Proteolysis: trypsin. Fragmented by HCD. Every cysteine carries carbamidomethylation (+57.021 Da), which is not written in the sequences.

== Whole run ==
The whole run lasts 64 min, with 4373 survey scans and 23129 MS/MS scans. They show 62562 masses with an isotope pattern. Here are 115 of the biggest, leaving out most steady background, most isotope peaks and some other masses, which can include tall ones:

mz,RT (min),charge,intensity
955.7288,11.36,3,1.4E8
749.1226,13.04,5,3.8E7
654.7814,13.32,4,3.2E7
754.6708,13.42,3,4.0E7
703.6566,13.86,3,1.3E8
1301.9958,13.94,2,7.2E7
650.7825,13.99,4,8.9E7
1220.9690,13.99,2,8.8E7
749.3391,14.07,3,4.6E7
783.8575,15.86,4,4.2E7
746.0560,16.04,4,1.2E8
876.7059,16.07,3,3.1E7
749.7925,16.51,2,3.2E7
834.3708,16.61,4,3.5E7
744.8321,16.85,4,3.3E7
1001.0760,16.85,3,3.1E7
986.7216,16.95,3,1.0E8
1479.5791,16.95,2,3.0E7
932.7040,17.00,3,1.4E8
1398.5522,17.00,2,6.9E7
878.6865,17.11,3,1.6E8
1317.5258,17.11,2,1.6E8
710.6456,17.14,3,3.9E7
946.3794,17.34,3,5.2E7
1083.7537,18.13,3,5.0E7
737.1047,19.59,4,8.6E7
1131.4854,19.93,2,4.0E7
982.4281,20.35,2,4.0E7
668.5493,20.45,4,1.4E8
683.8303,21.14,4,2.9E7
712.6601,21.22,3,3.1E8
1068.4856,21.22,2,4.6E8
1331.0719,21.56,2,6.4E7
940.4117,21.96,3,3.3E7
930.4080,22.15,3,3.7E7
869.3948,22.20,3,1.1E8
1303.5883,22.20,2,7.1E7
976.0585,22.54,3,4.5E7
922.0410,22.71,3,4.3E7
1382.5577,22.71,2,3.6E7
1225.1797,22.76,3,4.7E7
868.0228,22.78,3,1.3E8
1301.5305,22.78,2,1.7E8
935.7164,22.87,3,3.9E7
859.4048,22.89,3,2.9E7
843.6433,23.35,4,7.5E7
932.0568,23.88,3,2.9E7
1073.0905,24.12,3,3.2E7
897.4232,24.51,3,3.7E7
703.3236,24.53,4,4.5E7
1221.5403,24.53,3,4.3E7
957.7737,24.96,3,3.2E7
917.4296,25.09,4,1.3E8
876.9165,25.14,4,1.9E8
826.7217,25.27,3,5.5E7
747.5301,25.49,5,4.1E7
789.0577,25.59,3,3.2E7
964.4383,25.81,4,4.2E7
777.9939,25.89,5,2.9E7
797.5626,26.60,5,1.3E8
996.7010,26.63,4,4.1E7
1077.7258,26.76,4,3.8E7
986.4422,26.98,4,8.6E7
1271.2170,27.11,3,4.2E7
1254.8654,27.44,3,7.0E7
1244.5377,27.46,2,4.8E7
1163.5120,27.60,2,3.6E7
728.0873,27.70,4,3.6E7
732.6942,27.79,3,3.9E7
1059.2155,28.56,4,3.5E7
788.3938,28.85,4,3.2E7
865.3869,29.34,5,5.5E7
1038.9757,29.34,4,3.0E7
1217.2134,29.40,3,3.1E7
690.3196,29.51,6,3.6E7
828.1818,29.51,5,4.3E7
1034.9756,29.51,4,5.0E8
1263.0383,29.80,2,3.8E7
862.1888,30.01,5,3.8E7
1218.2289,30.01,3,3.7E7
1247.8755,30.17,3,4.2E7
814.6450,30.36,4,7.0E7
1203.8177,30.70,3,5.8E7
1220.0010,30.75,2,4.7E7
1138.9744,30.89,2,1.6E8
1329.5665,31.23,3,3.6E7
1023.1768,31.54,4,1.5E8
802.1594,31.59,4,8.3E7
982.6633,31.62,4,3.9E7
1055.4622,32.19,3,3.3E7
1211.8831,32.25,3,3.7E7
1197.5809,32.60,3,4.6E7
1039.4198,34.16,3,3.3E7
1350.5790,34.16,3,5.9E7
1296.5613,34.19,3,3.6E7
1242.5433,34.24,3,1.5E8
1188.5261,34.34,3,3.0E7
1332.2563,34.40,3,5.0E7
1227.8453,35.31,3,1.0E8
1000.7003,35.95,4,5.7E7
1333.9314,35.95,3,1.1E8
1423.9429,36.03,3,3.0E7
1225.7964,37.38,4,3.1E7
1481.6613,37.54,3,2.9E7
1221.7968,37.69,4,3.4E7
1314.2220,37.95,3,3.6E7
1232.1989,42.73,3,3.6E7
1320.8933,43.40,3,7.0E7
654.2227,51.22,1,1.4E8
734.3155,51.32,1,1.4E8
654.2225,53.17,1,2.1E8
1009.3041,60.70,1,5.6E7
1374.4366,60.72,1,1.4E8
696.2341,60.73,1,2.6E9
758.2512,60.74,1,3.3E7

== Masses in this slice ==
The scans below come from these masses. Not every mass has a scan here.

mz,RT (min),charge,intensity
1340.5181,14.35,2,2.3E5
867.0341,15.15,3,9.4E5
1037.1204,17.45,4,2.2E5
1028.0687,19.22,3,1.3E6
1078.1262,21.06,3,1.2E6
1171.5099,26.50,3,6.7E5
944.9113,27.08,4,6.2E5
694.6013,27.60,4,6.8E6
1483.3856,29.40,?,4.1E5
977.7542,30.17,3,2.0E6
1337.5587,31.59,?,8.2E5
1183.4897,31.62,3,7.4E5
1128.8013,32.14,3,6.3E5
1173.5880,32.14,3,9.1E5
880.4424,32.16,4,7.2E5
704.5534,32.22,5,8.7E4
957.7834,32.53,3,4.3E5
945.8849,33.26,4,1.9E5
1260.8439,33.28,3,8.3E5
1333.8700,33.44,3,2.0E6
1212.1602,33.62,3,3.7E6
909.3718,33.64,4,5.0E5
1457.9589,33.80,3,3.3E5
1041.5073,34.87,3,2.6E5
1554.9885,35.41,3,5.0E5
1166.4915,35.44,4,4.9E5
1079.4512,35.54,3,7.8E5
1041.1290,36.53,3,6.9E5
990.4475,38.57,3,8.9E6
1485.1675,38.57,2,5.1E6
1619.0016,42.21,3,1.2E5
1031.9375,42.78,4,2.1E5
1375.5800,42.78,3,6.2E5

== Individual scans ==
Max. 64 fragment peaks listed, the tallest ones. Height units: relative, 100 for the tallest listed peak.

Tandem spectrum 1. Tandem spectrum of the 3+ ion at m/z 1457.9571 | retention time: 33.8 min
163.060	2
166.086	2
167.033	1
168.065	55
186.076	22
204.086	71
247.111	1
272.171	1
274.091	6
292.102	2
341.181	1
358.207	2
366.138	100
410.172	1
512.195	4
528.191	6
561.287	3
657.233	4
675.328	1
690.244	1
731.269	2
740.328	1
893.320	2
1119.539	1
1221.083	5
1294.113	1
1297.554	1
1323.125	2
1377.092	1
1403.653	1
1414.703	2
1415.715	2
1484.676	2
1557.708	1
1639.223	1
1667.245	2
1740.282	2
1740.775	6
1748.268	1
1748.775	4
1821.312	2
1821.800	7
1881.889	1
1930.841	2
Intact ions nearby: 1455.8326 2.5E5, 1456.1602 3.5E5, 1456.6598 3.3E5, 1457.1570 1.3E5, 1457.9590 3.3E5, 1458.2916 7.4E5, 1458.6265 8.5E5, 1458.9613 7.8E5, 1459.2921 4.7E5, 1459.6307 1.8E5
Match: VM[+15.9949]YTTQGGGEAWGISVLNPNK with an N-glycan of about 2134 Da, composition not settled
Confidence in the match: 0.90
Fragment assignments: 358.207 y3, 247.111 b2, 410.172 b3, 740.328 b6, 1297.554 b12, 341.181 y3-NH3, 168.065 HexNAc-2H2O oxonium, 186.076 HexNAc-H2O oxonium, 204.086 HexNAc oxonium, 366.138 HexHexNAc oxonium, 512.195 HexHexNAcFuc oxonium, 528.191 Hex2HexNAc oxonium, 1119.539 Y0(2+), 1221.083 Y1(2+), 1294.113 Y1+Fuc(2+), 1403.653 Y3(2+), 1484.676 Y4(2+)

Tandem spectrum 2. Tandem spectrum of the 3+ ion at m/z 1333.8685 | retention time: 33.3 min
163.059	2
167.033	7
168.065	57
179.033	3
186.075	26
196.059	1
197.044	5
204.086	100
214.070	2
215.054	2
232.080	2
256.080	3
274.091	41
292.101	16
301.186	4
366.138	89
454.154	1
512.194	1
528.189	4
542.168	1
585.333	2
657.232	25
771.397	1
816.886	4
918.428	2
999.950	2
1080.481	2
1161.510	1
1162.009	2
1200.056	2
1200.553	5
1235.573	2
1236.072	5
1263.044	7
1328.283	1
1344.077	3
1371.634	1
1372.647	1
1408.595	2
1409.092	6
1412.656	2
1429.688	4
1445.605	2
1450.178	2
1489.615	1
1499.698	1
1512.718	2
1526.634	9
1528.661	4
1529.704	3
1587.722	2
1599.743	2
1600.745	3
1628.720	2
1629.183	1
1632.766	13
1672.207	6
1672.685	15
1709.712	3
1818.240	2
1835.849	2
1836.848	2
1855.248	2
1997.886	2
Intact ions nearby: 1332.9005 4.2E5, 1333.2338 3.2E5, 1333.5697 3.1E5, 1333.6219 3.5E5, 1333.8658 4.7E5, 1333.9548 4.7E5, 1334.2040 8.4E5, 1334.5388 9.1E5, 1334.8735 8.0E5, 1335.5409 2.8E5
Match: none found

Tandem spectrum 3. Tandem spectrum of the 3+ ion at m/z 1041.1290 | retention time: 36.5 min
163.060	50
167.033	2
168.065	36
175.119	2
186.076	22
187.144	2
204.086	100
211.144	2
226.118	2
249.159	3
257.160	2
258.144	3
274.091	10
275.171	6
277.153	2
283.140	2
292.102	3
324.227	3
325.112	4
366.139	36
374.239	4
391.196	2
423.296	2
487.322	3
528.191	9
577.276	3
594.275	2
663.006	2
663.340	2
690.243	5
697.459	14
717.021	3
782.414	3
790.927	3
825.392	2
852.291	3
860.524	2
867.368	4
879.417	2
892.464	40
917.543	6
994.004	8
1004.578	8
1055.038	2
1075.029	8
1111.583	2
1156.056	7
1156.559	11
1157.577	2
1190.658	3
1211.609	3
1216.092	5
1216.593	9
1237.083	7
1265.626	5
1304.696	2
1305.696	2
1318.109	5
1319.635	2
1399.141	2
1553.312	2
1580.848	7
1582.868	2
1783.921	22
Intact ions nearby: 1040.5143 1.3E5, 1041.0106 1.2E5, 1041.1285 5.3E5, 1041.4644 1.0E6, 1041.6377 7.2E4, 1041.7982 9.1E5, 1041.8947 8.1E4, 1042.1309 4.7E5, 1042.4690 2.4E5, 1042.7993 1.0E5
Match: IYNWSGYPLLVQK with an N-glycan of about 1541 Da, composition not settled
Confidence in the match: 0.90
Fragment assignments: 275.171 y2, 374.239 y3, 487.322 y4, 697.459 y6, 860.524 y7, 917.543 y8, 1004.578 y9, 1190.658 y10, 1304.696 y11, 277.153 b2, 391.196 b3, 577.276 b4, 257.160 y2-H2O, 258.144 y2-NH3, 867.368 b7-NH3, 249.159 a2, 168.065 HexNAc-2H2O oxonium, 186.076 HexNAc-H2O oxonium, 204.086 HexNAc oxonium, 366.139 HexHexNAc oxonium, 528.191 Hex2HexNAc oxonium, 663.006 Y2(3+), 717.021 Y3(3+), 790.927 Y0(2+), 892.464 Y1(2+), 994.004 Y2(2+), 1075.029 Y3(2+), 1156.056 Y4(2+), 1237.083 Y5(2+), 1580.848 Y0, 1783.921 Y1, 211.144 internal PL, 324.227 internal PLL, 423.296 internal PLLV, 663.340 Y2(3+) iso1, 1156.559 Y4(2+) iso1, 1305.696 y11 iso1

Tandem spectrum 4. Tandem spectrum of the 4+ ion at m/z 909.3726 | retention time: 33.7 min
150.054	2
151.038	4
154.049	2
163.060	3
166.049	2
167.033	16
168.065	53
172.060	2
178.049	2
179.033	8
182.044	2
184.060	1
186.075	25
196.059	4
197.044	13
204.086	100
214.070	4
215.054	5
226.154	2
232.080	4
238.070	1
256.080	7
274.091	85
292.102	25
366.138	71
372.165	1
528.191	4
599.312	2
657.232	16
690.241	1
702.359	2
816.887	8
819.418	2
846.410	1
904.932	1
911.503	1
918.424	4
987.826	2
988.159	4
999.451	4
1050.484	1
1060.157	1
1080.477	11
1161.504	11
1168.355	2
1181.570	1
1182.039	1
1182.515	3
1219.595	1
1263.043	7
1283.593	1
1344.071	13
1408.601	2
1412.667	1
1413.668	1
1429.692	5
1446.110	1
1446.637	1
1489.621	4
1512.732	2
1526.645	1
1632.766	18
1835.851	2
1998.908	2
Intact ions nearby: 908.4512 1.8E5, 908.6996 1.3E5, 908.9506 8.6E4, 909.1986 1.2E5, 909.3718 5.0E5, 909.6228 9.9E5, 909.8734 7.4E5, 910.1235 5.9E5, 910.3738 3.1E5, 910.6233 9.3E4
Match: SFHN[+2204.7724]FTLCYIK
Confidence in the match: 0.90
Fragment assignments: 372.165 b3, 1283.593 b10, 168.065 HexNAc-2H2O oxonium, 186.075 HexNAc-H2O oxonium, 204.086 HexNAc oxonium, 274.091 NeuAc-H2O oxonium, 292.102 NeuAc oxonium, 366.138 HexHexNAc oxonium, 528.191 Hex2HexNAc oxonium, 657.232 HexHexNAcNeuAc oxonium, 816.887 Y1(2+), 918.424 Y2(2+), 999.451 Y3(2+), 1080.477 Y4(2+), 1161.504 Y5(2+), 1429.692 Y0, 1632.766 Y1, 1835.851 Y2

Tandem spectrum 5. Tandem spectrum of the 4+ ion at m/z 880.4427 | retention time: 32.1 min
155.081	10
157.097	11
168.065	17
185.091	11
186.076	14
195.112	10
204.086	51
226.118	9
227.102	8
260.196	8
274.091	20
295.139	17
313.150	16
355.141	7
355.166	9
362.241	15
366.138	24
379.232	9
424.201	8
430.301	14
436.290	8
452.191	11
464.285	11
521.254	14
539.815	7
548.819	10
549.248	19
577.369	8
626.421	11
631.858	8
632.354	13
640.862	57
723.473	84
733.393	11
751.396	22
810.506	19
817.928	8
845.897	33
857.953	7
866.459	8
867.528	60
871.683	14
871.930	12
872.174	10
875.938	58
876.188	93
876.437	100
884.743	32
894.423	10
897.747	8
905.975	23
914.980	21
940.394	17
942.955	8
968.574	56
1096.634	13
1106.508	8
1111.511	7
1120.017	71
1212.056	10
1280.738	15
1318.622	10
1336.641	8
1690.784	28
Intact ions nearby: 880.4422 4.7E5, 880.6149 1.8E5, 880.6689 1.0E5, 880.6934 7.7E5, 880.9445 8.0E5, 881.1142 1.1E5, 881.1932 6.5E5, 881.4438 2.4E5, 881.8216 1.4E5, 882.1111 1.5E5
Match: EDKPPLAPSGGTEGPEQPPPPCPSQTGSPPVGLIK
Confidence in the match: 0.90
Fragment assignments: 260.196 y2, 430.301 y4, 626.421 y6, 723.473 y7, 362.241 y7(2+), 810.506 y8, 867.528 y9, 968.574 y10, 1096.634 y11, 548.819 y11(2+), 640.862 y13(2+), 817.928 y16(2+), 866.459 y17(2+), 914.980 y18(2+), 751.396 b7, 1336.641 b14, 1690.784 b17, 845.897 b17(2+), 894.423 b18(2+), 942.955 b19(2+), 1120.017 b22(2+), 1212.056 b24(2+), 539.815 y11-H2O(2+), 631.858 y13-H2O(2+), 632.354 y13-NH3(2+), 905.975 y18-H2O(2+), 227.102 b4-NH3(2+), 1318.622 b14-H2O, 1111.511 b22-NH3(2+), 875.938 p-H2O(4+), 876.188 p-NH3(4+), 155.081 internal GP, 157.097 internal VG, 185.091 internal PS, 195.112 internal PP, 226.118 internal QP, 295.139 internal PSQ-H2O, 313.150 internal PSQ, 355.141 internal PPC, 379.232 internal PPLA, 436.290 internal KPPL, 452.191 internal PPPC, 464.285 internal PPVGL, 549.248 internal PPPPC, 577.369 internal PPVGLI, 876.437 p-NH3(4+) iso1

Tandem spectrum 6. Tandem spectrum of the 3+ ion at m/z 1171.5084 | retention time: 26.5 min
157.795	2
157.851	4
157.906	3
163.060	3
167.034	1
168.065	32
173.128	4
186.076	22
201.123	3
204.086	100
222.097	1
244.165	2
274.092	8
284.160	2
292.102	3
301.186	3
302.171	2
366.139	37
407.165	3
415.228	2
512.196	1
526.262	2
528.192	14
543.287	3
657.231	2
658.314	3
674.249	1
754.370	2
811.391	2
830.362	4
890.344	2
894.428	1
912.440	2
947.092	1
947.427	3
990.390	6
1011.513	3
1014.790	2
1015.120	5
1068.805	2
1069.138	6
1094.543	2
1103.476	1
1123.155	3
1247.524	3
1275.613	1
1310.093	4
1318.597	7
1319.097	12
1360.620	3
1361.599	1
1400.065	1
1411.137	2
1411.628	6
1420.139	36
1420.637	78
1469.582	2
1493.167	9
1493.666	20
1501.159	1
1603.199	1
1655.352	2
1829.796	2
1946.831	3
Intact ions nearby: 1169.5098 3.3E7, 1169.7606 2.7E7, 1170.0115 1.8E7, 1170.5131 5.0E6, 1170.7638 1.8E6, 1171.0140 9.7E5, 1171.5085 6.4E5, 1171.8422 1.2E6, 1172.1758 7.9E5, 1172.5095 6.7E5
Match: TVTISDHGTVTYNGSICGDDQNGPK plus an N-glycan near 876 Da; its composition is open
Confidence in the match: 0.90
Fragment assignments: 244.165 y2, 301.186 y3, 415.228 y4, 543.287 y5, 658.314 y6, 830.362 y8, 990.390 y9, 1103.476 y10, 1247.524 y12, 201.123 b2, 302.171 b3, 754.370 b7, 811.391 b8, 912.440 b9, 1011.513 b10, 1275.613 b12, 526.262 y5-NH3, 284.160 b3-H2O, 894.428 b9-H2O, 1094.543 b11-H2O, 173.128 a2, 168.065 HexNAc-2H2O oxonium, 186.076 HexNAc-H2O oxonium, 204.086 HexNAc oxonium, 366.139 HexHexNAc oxonium, 512.196 HexHexNAcFuc oxonium, 528.192 Hex2HexNAc oxonium, 947.092 Y1(3+), 1014.790 Y2(3+), 1068.805 Y3(3+), 1318.597 Y0(2+), 1420.139 Y1(2+), 1493.167 Y1+Fuc(2+), 947.427 Y1(3+) iso1, 1015.120 Y2(3+) iso1, 1319.097 Y0(2+) iso1, 1420.637 Y1(2+) iso1, 1493.666 Y1+Fuc(2+) iso1

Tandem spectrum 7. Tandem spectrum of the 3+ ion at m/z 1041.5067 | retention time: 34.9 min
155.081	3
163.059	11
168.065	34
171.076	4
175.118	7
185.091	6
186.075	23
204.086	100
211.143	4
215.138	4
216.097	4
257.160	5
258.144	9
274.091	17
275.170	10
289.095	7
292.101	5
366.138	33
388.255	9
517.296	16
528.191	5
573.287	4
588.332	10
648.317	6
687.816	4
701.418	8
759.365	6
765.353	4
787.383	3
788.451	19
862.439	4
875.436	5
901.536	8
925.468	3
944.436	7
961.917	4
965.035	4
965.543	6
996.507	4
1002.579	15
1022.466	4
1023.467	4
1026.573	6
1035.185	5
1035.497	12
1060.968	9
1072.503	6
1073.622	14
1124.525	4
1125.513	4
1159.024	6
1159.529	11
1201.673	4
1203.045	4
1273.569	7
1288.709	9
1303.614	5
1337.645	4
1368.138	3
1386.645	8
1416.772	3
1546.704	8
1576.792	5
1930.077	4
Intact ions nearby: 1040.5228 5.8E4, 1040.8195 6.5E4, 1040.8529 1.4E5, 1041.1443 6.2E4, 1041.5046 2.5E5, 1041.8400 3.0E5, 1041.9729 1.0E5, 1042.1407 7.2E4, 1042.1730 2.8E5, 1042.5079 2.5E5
Match: LPSSSTWGQQSNTTACQSQATLSLAEIQK
Confidence in the match: 0.99
Fragment assignments: 275.170 y2, 388.255 y3, 517.296 y4, 588.332 y5, 701.418 y6, 788.451 y7, 901.536 y8, 1002.579 y9, 1073.622 y10, 1201.673 y11, 1288.709 y12, 1416.772 y13, 1576.792 y14, 925.468 y17(2+), 211.143 b2, 573.287 b6, 759.365 b7, 944.436 b9, 1072.503 b10, 1159.529 b11, 1273.569 b12, 1546.704 b15, 257.160 y2-H2O, 258.144 y2-NH3, 1035.497 p-H2O(3+)

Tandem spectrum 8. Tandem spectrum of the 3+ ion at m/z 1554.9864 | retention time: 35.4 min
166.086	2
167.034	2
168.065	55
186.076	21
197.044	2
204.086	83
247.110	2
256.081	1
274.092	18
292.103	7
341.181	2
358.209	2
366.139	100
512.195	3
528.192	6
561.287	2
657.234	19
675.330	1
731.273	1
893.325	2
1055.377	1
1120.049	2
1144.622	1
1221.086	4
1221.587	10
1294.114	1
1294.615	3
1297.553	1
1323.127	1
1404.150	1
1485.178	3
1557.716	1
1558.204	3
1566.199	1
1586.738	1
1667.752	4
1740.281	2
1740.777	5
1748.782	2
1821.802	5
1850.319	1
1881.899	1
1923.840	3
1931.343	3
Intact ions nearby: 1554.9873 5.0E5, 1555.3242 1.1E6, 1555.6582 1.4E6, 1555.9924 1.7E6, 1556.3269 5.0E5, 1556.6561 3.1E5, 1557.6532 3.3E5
Match: unknown

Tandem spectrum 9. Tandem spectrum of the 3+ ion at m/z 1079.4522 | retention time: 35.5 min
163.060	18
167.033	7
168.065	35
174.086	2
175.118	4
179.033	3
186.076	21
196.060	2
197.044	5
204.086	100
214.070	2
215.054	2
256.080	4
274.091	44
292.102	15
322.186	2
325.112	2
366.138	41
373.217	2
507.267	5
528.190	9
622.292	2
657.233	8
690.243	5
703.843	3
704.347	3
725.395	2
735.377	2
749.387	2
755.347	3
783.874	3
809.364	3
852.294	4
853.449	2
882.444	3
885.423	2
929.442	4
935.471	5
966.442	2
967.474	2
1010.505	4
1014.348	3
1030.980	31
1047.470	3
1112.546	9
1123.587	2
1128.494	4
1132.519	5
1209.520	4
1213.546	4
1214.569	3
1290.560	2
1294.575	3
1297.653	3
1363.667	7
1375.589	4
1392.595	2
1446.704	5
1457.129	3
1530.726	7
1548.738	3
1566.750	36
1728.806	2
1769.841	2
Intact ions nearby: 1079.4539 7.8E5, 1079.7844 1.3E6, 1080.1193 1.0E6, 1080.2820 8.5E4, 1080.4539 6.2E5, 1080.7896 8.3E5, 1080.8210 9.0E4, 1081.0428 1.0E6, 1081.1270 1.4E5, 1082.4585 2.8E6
Match: TPM[+15.9949]TNSSIQFLDNAFR, glycosylated (about 1378 Da of glycan, composition uncertain)
Confidence in the match: 0.90
Fragment assignments: 175.118 y1, 322.186 y2, 507.267 y4, 622.292 y5, 735.377 y6, 882.444 y7, 1010.505 y8, 1123.587 y9, 1297.653 y11, 168.065 HexNAc-2H2O oxonium, 186.076 HexNAc-H2O oxonium, 204.086 HexNAc oxonium, 366.138 HexHexNAc oxonium, 528.190 Hex2HexNAc oxonium, 755.347 Y2(3+), 809.364 Y3(3+), 929.442 Y0(2+), 1030.980 Y1(2+), 1132.519 Y2(2+), 1213.546 Y3(2+), 1294.575 Y4(2+), 1375.589 Y5(2+)

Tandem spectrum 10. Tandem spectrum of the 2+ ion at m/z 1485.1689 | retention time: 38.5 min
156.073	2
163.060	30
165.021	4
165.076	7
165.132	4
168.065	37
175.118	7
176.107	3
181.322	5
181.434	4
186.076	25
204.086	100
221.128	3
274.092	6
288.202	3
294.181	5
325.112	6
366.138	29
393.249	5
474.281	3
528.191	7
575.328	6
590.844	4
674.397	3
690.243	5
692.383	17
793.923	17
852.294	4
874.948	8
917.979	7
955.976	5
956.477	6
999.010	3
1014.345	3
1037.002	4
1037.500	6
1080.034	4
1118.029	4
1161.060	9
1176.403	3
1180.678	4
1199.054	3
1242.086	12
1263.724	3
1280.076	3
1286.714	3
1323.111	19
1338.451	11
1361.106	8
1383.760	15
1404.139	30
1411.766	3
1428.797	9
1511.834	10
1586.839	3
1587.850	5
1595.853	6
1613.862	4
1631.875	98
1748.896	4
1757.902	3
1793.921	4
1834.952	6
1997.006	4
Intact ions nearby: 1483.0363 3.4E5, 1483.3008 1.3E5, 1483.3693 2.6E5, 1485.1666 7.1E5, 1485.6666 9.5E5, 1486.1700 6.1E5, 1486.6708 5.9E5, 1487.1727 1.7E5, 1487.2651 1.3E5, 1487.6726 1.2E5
Match: FTPPVVNVTWLR carrying about 1541 Da of N-glycan of unsettled composition
Confidence in the match: 0.90
Fragment assignments: 175.118 y1, 288.202 y2, 474.281 y3, 575.328 y4, 674.397 y5, 1180.678 y10, 590.844 y10(2+), 1263.724 y11-H2O, 221.128 a2, 168.065 HexNAc-2H2O oxonium, 186.076 HexNAc-H2O oxonium, 204.086 HexNAc oxonium, 366.138 HexHexNAc oxonium, 528.191 Hex2HexNAc oxonium, 917.979 Y2(2+), 999.010 Y3(2+), 1080.034 Y4(2+), 1161.060 Y5(2+), 1428.797 Y0, 1631.875 Y1, 1834.952 Y2, 1997.006 Y3, 294.181 internal PPV, 393.249 internal PPVV

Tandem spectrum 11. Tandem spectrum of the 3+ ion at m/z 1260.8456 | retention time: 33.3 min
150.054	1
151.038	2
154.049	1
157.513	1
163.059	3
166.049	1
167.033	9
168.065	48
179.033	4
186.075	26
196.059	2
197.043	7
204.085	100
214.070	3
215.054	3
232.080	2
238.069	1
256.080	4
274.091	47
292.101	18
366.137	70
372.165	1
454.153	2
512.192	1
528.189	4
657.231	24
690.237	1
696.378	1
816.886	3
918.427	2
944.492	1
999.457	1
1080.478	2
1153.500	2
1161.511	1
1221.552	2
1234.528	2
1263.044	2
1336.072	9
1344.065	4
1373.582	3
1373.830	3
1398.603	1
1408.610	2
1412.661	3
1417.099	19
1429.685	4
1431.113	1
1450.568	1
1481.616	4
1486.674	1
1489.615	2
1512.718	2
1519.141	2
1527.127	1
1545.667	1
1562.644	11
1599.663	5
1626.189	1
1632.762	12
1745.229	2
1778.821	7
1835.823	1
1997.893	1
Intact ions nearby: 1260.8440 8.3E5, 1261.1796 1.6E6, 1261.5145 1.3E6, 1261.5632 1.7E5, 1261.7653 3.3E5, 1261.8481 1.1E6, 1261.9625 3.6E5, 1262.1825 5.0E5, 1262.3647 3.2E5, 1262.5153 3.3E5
Match: SFHN[+2350.8304]FTLCYIK
Confidence in the match: 0.90
Fragment assignments: 696.378 y5, 944.492 y7, 372.165 b3, 1153.500 b9-NH3, 168.065 HexNAc-2H2O oxonium, 186.075 HexNAc-H2O oxonium, 204.085 HexNAc oxonium, 274.091 NeuAc-H2O oxonium, 292.101 NeuAc oxonium, 366.137 HexHexNAc oxonium, 512.192 HexHexNAcFuc oxonium, 528.189 Hex2HexNAc oxonium, 657.231 HexHexNAcNeuAc oxonium, 816.886 Y1(2+), 918.427 Y2(2+), 999.457 Y3(2+), 1080.478 Y4(2+), 1161.511 Y5(2+), 1429.685 Y0, 1632.762 Y1, 1778.821 Y1+Fuc, 1835.823 Y2, 1997.893 Y3

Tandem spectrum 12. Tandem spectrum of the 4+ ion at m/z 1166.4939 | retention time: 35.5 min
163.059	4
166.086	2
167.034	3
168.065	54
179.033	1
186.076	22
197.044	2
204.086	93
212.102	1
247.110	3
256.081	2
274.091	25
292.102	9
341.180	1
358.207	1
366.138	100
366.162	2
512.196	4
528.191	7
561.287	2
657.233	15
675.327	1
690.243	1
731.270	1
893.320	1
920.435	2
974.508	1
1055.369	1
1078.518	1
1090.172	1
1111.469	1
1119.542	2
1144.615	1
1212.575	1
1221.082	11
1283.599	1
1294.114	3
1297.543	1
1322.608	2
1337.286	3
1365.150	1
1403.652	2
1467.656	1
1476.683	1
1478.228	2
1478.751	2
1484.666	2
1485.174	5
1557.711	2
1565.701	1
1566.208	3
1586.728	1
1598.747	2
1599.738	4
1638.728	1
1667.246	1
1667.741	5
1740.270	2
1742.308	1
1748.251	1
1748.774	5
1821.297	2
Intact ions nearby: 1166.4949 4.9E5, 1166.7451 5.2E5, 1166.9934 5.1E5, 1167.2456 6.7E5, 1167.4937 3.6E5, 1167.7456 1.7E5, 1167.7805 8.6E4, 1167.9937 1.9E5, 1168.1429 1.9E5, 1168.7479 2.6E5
Match: VM[+15.9949]YTTQGGGEAWGISVLNPN[+2424.8671]K
Confidence in the match: 0.90
Fragment assignments: 358.207 y3, 247.110 b2, 1111.469 b11, 1297.543 b12, 1467.656 b14, 341.180 y3-NH3, 168.065 HexNAc-2H2O oxonium, 186.076 HexNAc-H2O oxonium, 204.086 HexNAc oxonium, 274.091 NeuAc-H2O oxonium, 292.102 NeuAc oxonium, 366.138 HexHexNAc oxonium, 512.196 HexHexNAcFuc oxonium, 528.191 Hex2HexNAc oxonium, 657.233 HexHexNAcNeuAc oxonium, 1119.542 Y0(2+), 1221.082 Y1(2+), 1294.114 Y1+Fuc(2+), 1403.652 Y3(2+), 1484.666 Y4(2+), 1565.701 Y5(2+), 212.102 internal NP, 366.162 internal YTT, 1485.174 Y4(2+) iso1, 1566.208 Y5(2+) iso1

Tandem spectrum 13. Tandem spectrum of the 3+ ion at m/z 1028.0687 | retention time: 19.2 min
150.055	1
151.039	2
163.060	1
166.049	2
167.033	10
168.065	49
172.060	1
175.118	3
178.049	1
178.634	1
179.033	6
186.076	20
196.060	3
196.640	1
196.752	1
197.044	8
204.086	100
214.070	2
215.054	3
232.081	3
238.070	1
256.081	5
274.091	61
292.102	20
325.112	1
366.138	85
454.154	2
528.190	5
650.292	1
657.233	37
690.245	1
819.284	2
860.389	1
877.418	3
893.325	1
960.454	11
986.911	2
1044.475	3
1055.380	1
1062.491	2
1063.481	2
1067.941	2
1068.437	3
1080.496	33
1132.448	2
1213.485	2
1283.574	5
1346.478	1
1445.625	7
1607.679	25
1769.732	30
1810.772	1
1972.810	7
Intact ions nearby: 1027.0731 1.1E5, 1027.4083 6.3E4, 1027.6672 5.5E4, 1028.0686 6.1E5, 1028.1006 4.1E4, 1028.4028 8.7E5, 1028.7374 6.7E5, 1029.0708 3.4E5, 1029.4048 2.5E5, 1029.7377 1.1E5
Match: N[+2204.7724]ISCVER
Confidence in the match: 0.90
Fragment assignments: 175.118 y1, 650.292 y5, 168.065 HexNAc-2H2O oxonium, 186.076 HexNAc-H2O oxonium, 204.086 HexNAc oxonium, 274.091 NeuAc-H2O oxonium, 292.102 NeuAc oxonium, 366.138 HexHexNAc oxonium, 528.190 Hex2HexNAc oxonium, 657.233 HexHexNAcNeuAc oxonium, 877.418 Y0, 1080.496 Y1, 1283.574 Y2, 1445.625 Y3, 1607.679 Y4, 1769.732 Y5

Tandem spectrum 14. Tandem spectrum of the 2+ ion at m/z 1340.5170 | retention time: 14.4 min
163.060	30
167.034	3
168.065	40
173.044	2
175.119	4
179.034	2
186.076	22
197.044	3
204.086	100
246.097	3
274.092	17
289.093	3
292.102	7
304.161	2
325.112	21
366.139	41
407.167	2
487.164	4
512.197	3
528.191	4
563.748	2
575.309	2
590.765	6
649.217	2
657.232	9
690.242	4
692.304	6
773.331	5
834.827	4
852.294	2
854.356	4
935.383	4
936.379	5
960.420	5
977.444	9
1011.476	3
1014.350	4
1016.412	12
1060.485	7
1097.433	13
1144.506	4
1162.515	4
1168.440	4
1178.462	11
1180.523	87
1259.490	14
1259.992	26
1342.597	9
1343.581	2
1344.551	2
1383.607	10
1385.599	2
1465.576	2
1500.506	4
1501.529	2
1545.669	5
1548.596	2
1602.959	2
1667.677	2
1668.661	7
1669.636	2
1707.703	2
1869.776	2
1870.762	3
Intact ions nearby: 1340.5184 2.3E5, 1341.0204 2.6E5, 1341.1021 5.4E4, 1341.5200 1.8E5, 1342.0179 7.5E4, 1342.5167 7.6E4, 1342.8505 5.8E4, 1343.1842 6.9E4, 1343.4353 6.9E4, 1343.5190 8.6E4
Match: CGANGTIER, glycosylated (about 1703 Da of glycan, composition uncertain)
Confidence in the match: 0.90
Fragment assignments: 175.119 y1, 304.161 y2, 575.309 y5, 289.093 b3, 168.065 HexNAc-2H2O oxonium, 186.076 HexNAc-H2O oxonium, 204.086 HexNAc oxonium, 366.139 HexHexNAc oxonium, 528.191 Hex2HexNAc oxonium, 590.765 Y1(2+), 692.304 Y2(2+), 773.331 Y3(2+), 854.356 Y4(2+), 935.383 Y5(2+), 977.444 Y0, 1180.523 Y1, 1383.607 Y2, 1545.669 Y3, 1707.703 Y4, 1869.776 Y5

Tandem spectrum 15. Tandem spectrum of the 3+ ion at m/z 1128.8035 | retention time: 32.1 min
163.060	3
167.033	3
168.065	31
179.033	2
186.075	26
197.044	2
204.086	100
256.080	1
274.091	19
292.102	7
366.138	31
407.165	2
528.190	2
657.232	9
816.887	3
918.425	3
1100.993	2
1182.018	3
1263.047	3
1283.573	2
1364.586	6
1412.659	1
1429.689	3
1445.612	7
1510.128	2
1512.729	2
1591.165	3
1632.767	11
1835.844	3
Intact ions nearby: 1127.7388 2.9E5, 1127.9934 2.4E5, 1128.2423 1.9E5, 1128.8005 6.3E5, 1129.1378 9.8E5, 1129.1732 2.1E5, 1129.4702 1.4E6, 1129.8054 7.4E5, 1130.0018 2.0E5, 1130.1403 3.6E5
Match: not identified

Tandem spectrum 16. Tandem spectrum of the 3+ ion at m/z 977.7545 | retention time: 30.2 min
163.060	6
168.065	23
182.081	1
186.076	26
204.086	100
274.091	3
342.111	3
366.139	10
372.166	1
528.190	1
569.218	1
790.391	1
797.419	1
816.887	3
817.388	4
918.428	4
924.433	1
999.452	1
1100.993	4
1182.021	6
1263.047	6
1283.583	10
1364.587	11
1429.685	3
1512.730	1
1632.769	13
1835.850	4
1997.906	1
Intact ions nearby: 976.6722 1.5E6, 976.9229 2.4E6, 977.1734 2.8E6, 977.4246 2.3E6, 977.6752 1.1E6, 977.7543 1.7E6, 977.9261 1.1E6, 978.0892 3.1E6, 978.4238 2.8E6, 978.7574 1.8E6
Match: SFHN[+1501.5553]FTLCYIK
Confidence in the match: 0.90
Fragment assignments: 797.419 y6, 372.166 b3, 1283.583 b10, 168.065 HexNAc-2H2O oxonium, 186.076 HexNAc-H2O oxonium, 204.086 HexNAc oxonium, 366.139 HexHexNAc oxonium, 528.190 Hex2HexNAc oxonium, 816.887 Y1(2+), 918.428 Y2(2+), 999.452 Y3(2+), 1429.685 Y0, 1632.769 Y1, 1835.850 Y2, 1997.906 Y3, 817.388 Y1(2+) iso1

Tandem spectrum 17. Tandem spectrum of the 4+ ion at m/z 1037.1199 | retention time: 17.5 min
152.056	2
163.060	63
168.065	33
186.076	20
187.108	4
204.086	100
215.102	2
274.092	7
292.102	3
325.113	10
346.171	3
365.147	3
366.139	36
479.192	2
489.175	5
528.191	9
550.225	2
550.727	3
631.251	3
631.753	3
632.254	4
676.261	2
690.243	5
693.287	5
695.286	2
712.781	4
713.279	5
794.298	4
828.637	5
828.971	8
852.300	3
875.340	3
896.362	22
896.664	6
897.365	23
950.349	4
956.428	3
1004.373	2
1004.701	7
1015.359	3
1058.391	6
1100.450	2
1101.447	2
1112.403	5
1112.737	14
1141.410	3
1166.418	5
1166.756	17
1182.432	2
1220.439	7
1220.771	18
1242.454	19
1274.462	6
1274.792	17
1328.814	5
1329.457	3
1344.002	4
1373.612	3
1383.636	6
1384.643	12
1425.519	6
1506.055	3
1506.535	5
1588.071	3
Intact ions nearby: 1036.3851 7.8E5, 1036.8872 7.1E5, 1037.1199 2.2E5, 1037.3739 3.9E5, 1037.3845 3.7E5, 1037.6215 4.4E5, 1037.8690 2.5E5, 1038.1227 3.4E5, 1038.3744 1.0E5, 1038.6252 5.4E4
Match: none found

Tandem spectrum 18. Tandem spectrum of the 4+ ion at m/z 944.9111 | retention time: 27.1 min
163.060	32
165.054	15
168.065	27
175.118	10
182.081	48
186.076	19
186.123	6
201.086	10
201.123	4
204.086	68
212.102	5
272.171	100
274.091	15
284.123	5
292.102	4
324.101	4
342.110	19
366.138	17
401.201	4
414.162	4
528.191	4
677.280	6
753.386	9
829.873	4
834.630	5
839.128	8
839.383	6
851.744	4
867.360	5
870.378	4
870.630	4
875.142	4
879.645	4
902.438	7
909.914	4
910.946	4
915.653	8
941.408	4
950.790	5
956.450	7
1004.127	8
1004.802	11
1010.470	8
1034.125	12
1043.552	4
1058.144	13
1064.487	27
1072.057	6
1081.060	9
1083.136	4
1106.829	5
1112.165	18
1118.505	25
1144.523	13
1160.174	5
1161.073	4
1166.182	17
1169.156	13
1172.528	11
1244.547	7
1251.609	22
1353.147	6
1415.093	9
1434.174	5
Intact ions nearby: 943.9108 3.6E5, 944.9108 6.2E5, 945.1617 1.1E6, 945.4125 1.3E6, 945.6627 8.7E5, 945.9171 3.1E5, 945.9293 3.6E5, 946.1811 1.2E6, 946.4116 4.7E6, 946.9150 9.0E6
Match: AEVTEM[+15.9949]PNSDSLPEDAEVHCDSAAVSHEPTPADPR
Confidence in the match: 0.60
Fragment assignments: 175.118 y1, 272.171 y2, 753.386 y7, 1034.125 y29(3+), 1083.136 y30(3+), 201.086 b2, 401.201 b4, 677.280 b6, 1169.156 b33(3+), 284.123 internal PAD, 414.162 internal PNSD

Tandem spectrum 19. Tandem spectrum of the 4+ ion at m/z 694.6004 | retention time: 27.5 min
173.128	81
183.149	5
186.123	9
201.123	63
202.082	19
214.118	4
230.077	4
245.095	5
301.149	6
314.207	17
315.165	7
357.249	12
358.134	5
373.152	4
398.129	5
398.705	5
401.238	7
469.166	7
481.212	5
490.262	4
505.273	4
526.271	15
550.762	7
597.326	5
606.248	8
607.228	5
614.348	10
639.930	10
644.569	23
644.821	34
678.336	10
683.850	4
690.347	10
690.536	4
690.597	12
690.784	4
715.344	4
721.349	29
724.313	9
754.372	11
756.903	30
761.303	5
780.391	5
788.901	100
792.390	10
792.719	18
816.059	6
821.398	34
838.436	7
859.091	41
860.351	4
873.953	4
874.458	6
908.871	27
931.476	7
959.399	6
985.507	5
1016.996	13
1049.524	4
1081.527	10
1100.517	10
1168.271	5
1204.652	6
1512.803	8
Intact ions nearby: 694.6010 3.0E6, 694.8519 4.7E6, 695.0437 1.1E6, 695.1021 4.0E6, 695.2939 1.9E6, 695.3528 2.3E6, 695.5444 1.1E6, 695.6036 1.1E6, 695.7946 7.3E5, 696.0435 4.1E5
Match: SLLSNVEGDNAVPM[+15.9949]QHNNRPTQPLK
Confidence in the match: 0.90
Fragment assignments: 357.249 y3, 1204.652 y10, 788.901 y13(2+), 526.271 y13(3+), 838.436 y14(2+), 873.953 y15(2+), 1016.996 y18(2+), 678.336 y18(3+), 1081.527 y19(2+), 721.349 y19(3+), 754.372 y20(3+), 792.390 y21(3+), 821.398 y22(3+), 859.091 y23(3+), 644.569 y23(4+), 201.123 b2, 314.207 b3, 401.238 b4, 614.348 b6, 1100.517 b11, 1512.803 y13-CH4SO, 756.903 y13-CH4SO(2+), 780.391 y13-NH3(2+), 1049.524 y19-CH4SO(2+), 597.326 b6-NH3, 173.128 a2, 690.347 p-NH3(4+), 186.123 internal NV-CO, 202.082 internal SN, 214.118 internal NV, 230.077 internal DN, 245.095 internal PM[+15.9949], 301.149 internal SNV, 315.165 internal LSN, 358.134 internal GDNA, 373.152 internal PM[+15.9949]Q, 644.821 y23(4+) iso1, 690.597 p-NH3(4+) iso1, 792.719 y21(3+) iso1, 874.458 y15(2+) iso1

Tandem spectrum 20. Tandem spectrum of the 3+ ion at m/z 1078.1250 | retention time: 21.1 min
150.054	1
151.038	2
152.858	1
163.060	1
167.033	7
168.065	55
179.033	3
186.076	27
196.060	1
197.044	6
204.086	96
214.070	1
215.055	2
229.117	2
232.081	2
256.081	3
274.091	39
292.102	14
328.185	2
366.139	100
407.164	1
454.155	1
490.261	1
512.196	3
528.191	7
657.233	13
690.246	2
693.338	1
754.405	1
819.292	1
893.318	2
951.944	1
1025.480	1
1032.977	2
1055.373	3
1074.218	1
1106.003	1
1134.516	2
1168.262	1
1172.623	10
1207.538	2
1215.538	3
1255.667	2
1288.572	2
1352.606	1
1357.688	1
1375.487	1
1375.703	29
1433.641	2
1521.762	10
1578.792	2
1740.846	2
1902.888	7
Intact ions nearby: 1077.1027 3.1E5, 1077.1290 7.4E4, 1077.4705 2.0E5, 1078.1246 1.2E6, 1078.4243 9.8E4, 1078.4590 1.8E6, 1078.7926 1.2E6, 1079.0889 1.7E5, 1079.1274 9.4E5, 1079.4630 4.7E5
Match: DLVVQQAGTN[+2059.7349]K
Confidence in the match: 0.90
Fragment assignments: 490.261 y5, 229.117 b2, 328.185 b3, 754.405 b7, 168.065 HexNAc-2H2O oxonium, 186.076 HexNAc-H2O oxonium, 204.086 HexNAc oxonium, 274.091 NeuAc-H2O oxonium, 292.102 NeuAc oxonium, 366.139 HexHexNAc oxonium, 512.196 HexHexNAcFuc oxonium, 528.191 Hex2HexNAc oxonium, 657.233 HexHexNAcNeuAc oxonium, 951.944 Y4(2+), 1032.977 Y5(2+), 1172.623 Y0, 1375.703 Y1, 1521.762 Y1+Fuc, 1578.792 Y2, 1740.846 Y3, 1902.888 Y4

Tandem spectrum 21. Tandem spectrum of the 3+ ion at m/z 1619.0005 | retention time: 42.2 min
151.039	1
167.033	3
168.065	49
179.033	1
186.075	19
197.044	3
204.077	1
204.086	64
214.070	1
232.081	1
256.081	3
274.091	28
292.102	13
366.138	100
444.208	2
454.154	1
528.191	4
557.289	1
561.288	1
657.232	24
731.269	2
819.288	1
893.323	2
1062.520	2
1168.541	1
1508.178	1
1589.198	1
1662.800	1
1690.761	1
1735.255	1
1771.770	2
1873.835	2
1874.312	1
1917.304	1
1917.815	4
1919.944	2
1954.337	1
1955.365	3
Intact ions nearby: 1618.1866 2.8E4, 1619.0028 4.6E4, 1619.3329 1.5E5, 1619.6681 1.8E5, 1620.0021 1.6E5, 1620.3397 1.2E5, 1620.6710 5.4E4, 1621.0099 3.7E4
Match: unknown

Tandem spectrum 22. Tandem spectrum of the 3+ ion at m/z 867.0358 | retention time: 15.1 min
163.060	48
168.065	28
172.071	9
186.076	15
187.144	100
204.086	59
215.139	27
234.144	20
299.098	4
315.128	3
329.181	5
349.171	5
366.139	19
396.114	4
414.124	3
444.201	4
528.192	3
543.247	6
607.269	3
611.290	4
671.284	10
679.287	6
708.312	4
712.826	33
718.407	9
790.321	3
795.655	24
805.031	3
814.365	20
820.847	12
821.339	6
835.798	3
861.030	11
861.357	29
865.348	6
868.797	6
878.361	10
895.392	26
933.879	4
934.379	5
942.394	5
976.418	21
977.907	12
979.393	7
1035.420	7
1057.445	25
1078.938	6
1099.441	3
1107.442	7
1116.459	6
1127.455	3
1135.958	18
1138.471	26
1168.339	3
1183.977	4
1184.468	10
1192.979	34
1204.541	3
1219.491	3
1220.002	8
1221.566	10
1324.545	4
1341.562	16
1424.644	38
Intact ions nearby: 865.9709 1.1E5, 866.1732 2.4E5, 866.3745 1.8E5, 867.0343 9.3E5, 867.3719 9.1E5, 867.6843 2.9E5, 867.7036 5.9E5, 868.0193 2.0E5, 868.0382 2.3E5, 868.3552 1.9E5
Match: TLNGGSDAQDGNQPQHNGESNEDSK
Confidence in the match: 0.99
Fragment assignments: 234.144 y2, 349.171 y3, 679.287 y6, 865.348 y8, 979.393 y9, 1116.459 y10, 1341.562 y12, 671.284 y12(2+), 820.847 y15(2+), 878.361 y16(2+), 942.394 y17(2+), 977.907 y18(2+), 1035.420 y19(2+), 1078.938 y20(2+), 1107.442 y21(2+), 1135.958 y22(2+), 1192.979 y23(2+), 795.655 y23(3+), 215.139 b2, 329.181 b3, 790.321 y7-H2O, 1324.545 y12-NH3, 933.879 y17-NH3(2+), 1127.455 y22-NH3(2+), 1183.977 y23-H2O(2+), 1184.468 y23-NH3(2+), 187.144 a2, 861.030 p-H2O(3+), 861.357 p-NH3(3+), 172.071 internal NG, 315.128 internal DAQ, 934.379 y17-NH3(2+) iso1

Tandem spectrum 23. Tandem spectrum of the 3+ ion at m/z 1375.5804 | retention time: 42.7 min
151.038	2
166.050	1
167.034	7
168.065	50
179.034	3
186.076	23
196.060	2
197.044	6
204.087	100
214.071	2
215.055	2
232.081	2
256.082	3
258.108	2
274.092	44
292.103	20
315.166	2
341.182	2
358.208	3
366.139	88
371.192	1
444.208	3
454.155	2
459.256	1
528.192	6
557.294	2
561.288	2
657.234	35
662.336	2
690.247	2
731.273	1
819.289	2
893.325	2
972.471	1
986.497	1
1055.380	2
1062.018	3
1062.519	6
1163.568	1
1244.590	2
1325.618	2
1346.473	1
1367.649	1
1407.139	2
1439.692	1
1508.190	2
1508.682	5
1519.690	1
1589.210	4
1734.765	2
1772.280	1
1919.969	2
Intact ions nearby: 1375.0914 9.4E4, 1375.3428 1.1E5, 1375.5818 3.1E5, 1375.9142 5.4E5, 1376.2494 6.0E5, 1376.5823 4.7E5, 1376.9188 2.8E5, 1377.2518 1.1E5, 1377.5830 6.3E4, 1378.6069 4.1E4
Match: SVQEIQATFFYFTPN[+2204.7724]K
Confidence in the match: 0.90
Fragment assignments: 358.208 y3, 459.256 y4, 315.166 b3, 444.208 b4, 557.294 b5, 341.182 y3-NH3, 986.497 b9-H2O, 168.065 HexNAc-2H2O oxonium, 186.076 HexNAc-H2O oxonium, 204.087 HexNAc oxonium, 274.092 NeuAc-H2O oxonium, 292.103 NeuAc oxonium, 366.139 HexHexNAc oxonium, 528.192 Hex2HexNAc oxonium, 657.234 HexHexNAcNeuAc oxonium, 1062.018 Y1(2+), 1163.568 Y2(2+), 1244.590 Y3(2+), 1325.618 Y4(2+), 258.108 internal QE, 371.192 internal QEI, 1062.519 Y1(2+) iso1

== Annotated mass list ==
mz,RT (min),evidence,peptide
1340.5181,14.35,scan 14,"CGANGTIER with an N-glycan of about 1703 Da, composition not settled"
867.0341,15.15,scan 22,TLNGGSDAQDGNQPQHNGESNEDSK
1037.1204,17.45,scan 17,not assigned
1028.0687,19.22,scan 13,N[+2204.7724]ISCVER
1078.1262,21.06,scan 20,DLVVQQAGTN[+2059.7349]K
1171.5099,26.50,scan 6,TVTISDHGTVTYNGSICGDDQNGPK plus an N-glycan near 876 Da; its composition is open
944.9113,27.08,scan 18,AEVTEM[+15.9949]PNSDSLPEDAEVHCDSAAVSHEPTPADPR (uncertain)
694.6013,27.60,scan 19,SLLSNVEGDNAVPM[+15.9949]QHNNRPTQPLK
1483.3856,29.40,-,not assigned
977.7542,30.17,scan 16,SFHN[+1501.5553]FTLCYIK
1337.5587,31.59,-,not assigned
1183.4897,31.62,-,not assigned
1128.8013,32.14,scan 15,not assigned
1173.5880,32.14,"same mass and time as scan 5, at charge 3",EDKPPLAPSGGTEGPEQPPPPCPSQTGSPPVGLIK
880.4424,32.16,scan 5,EDKPPLAPSGGTEGPEQPPPPCPSQTGSPPVGLIK
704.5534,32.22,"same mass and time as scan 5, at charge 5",EDKPPLAPSGGTEGPEQPPPPCPSQTGSPPVGLIK
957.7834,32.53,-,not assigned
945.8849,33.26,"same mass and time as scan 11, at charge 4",SFHN[+2350.8304]FTLCYIK
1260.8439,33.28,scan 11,SFHN[+2350.8304]FTLCYIK
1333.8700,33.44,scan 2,not assigned
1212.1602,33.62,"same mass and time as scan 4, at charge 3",SFHN[+2204.7724]FTLCYIK
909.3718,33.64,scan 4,SFHN[+2204.7724]FTLCYIK
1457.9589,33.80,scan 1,VM[+15.9949]YTTQGGGEAWGISVLNPNK carrying about 2134 Da of N-glycan of unsettled composition
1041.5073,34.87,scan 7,LPSSSTWGQQSNTTACQSQATLSLAEIQK
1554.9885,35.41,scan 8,not assigned
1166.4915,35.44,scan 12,VM[+15.9949]YTTQGGGEAWGISVLNPN[+2424.8671]K
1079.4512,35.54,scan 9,"TPM[+15.9949]TNSSIQFLDNAFR with an N-glycan of about 1378 Da, composition not settled"
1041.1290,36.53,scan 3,"IYNWSGYPLLVQK with an N-glycan of about 1541 Da, composition not settled"
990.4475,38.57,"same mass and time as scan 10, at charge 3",FTPPVVNVTWLR carrying about 1541 Da of N-glycan of unsettled composition
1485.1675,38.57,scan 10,FTPPVVNVTWLR carrying about 1541 Da of N-glycan of unsettled composition
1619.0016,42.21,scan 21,not assigned
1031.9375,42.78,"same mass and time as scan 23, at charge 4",SVQEIQATFFYFTPN[+2204.7724]K
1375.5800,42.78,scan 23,SVQEIQATFFYFTPN[+2204.7724]K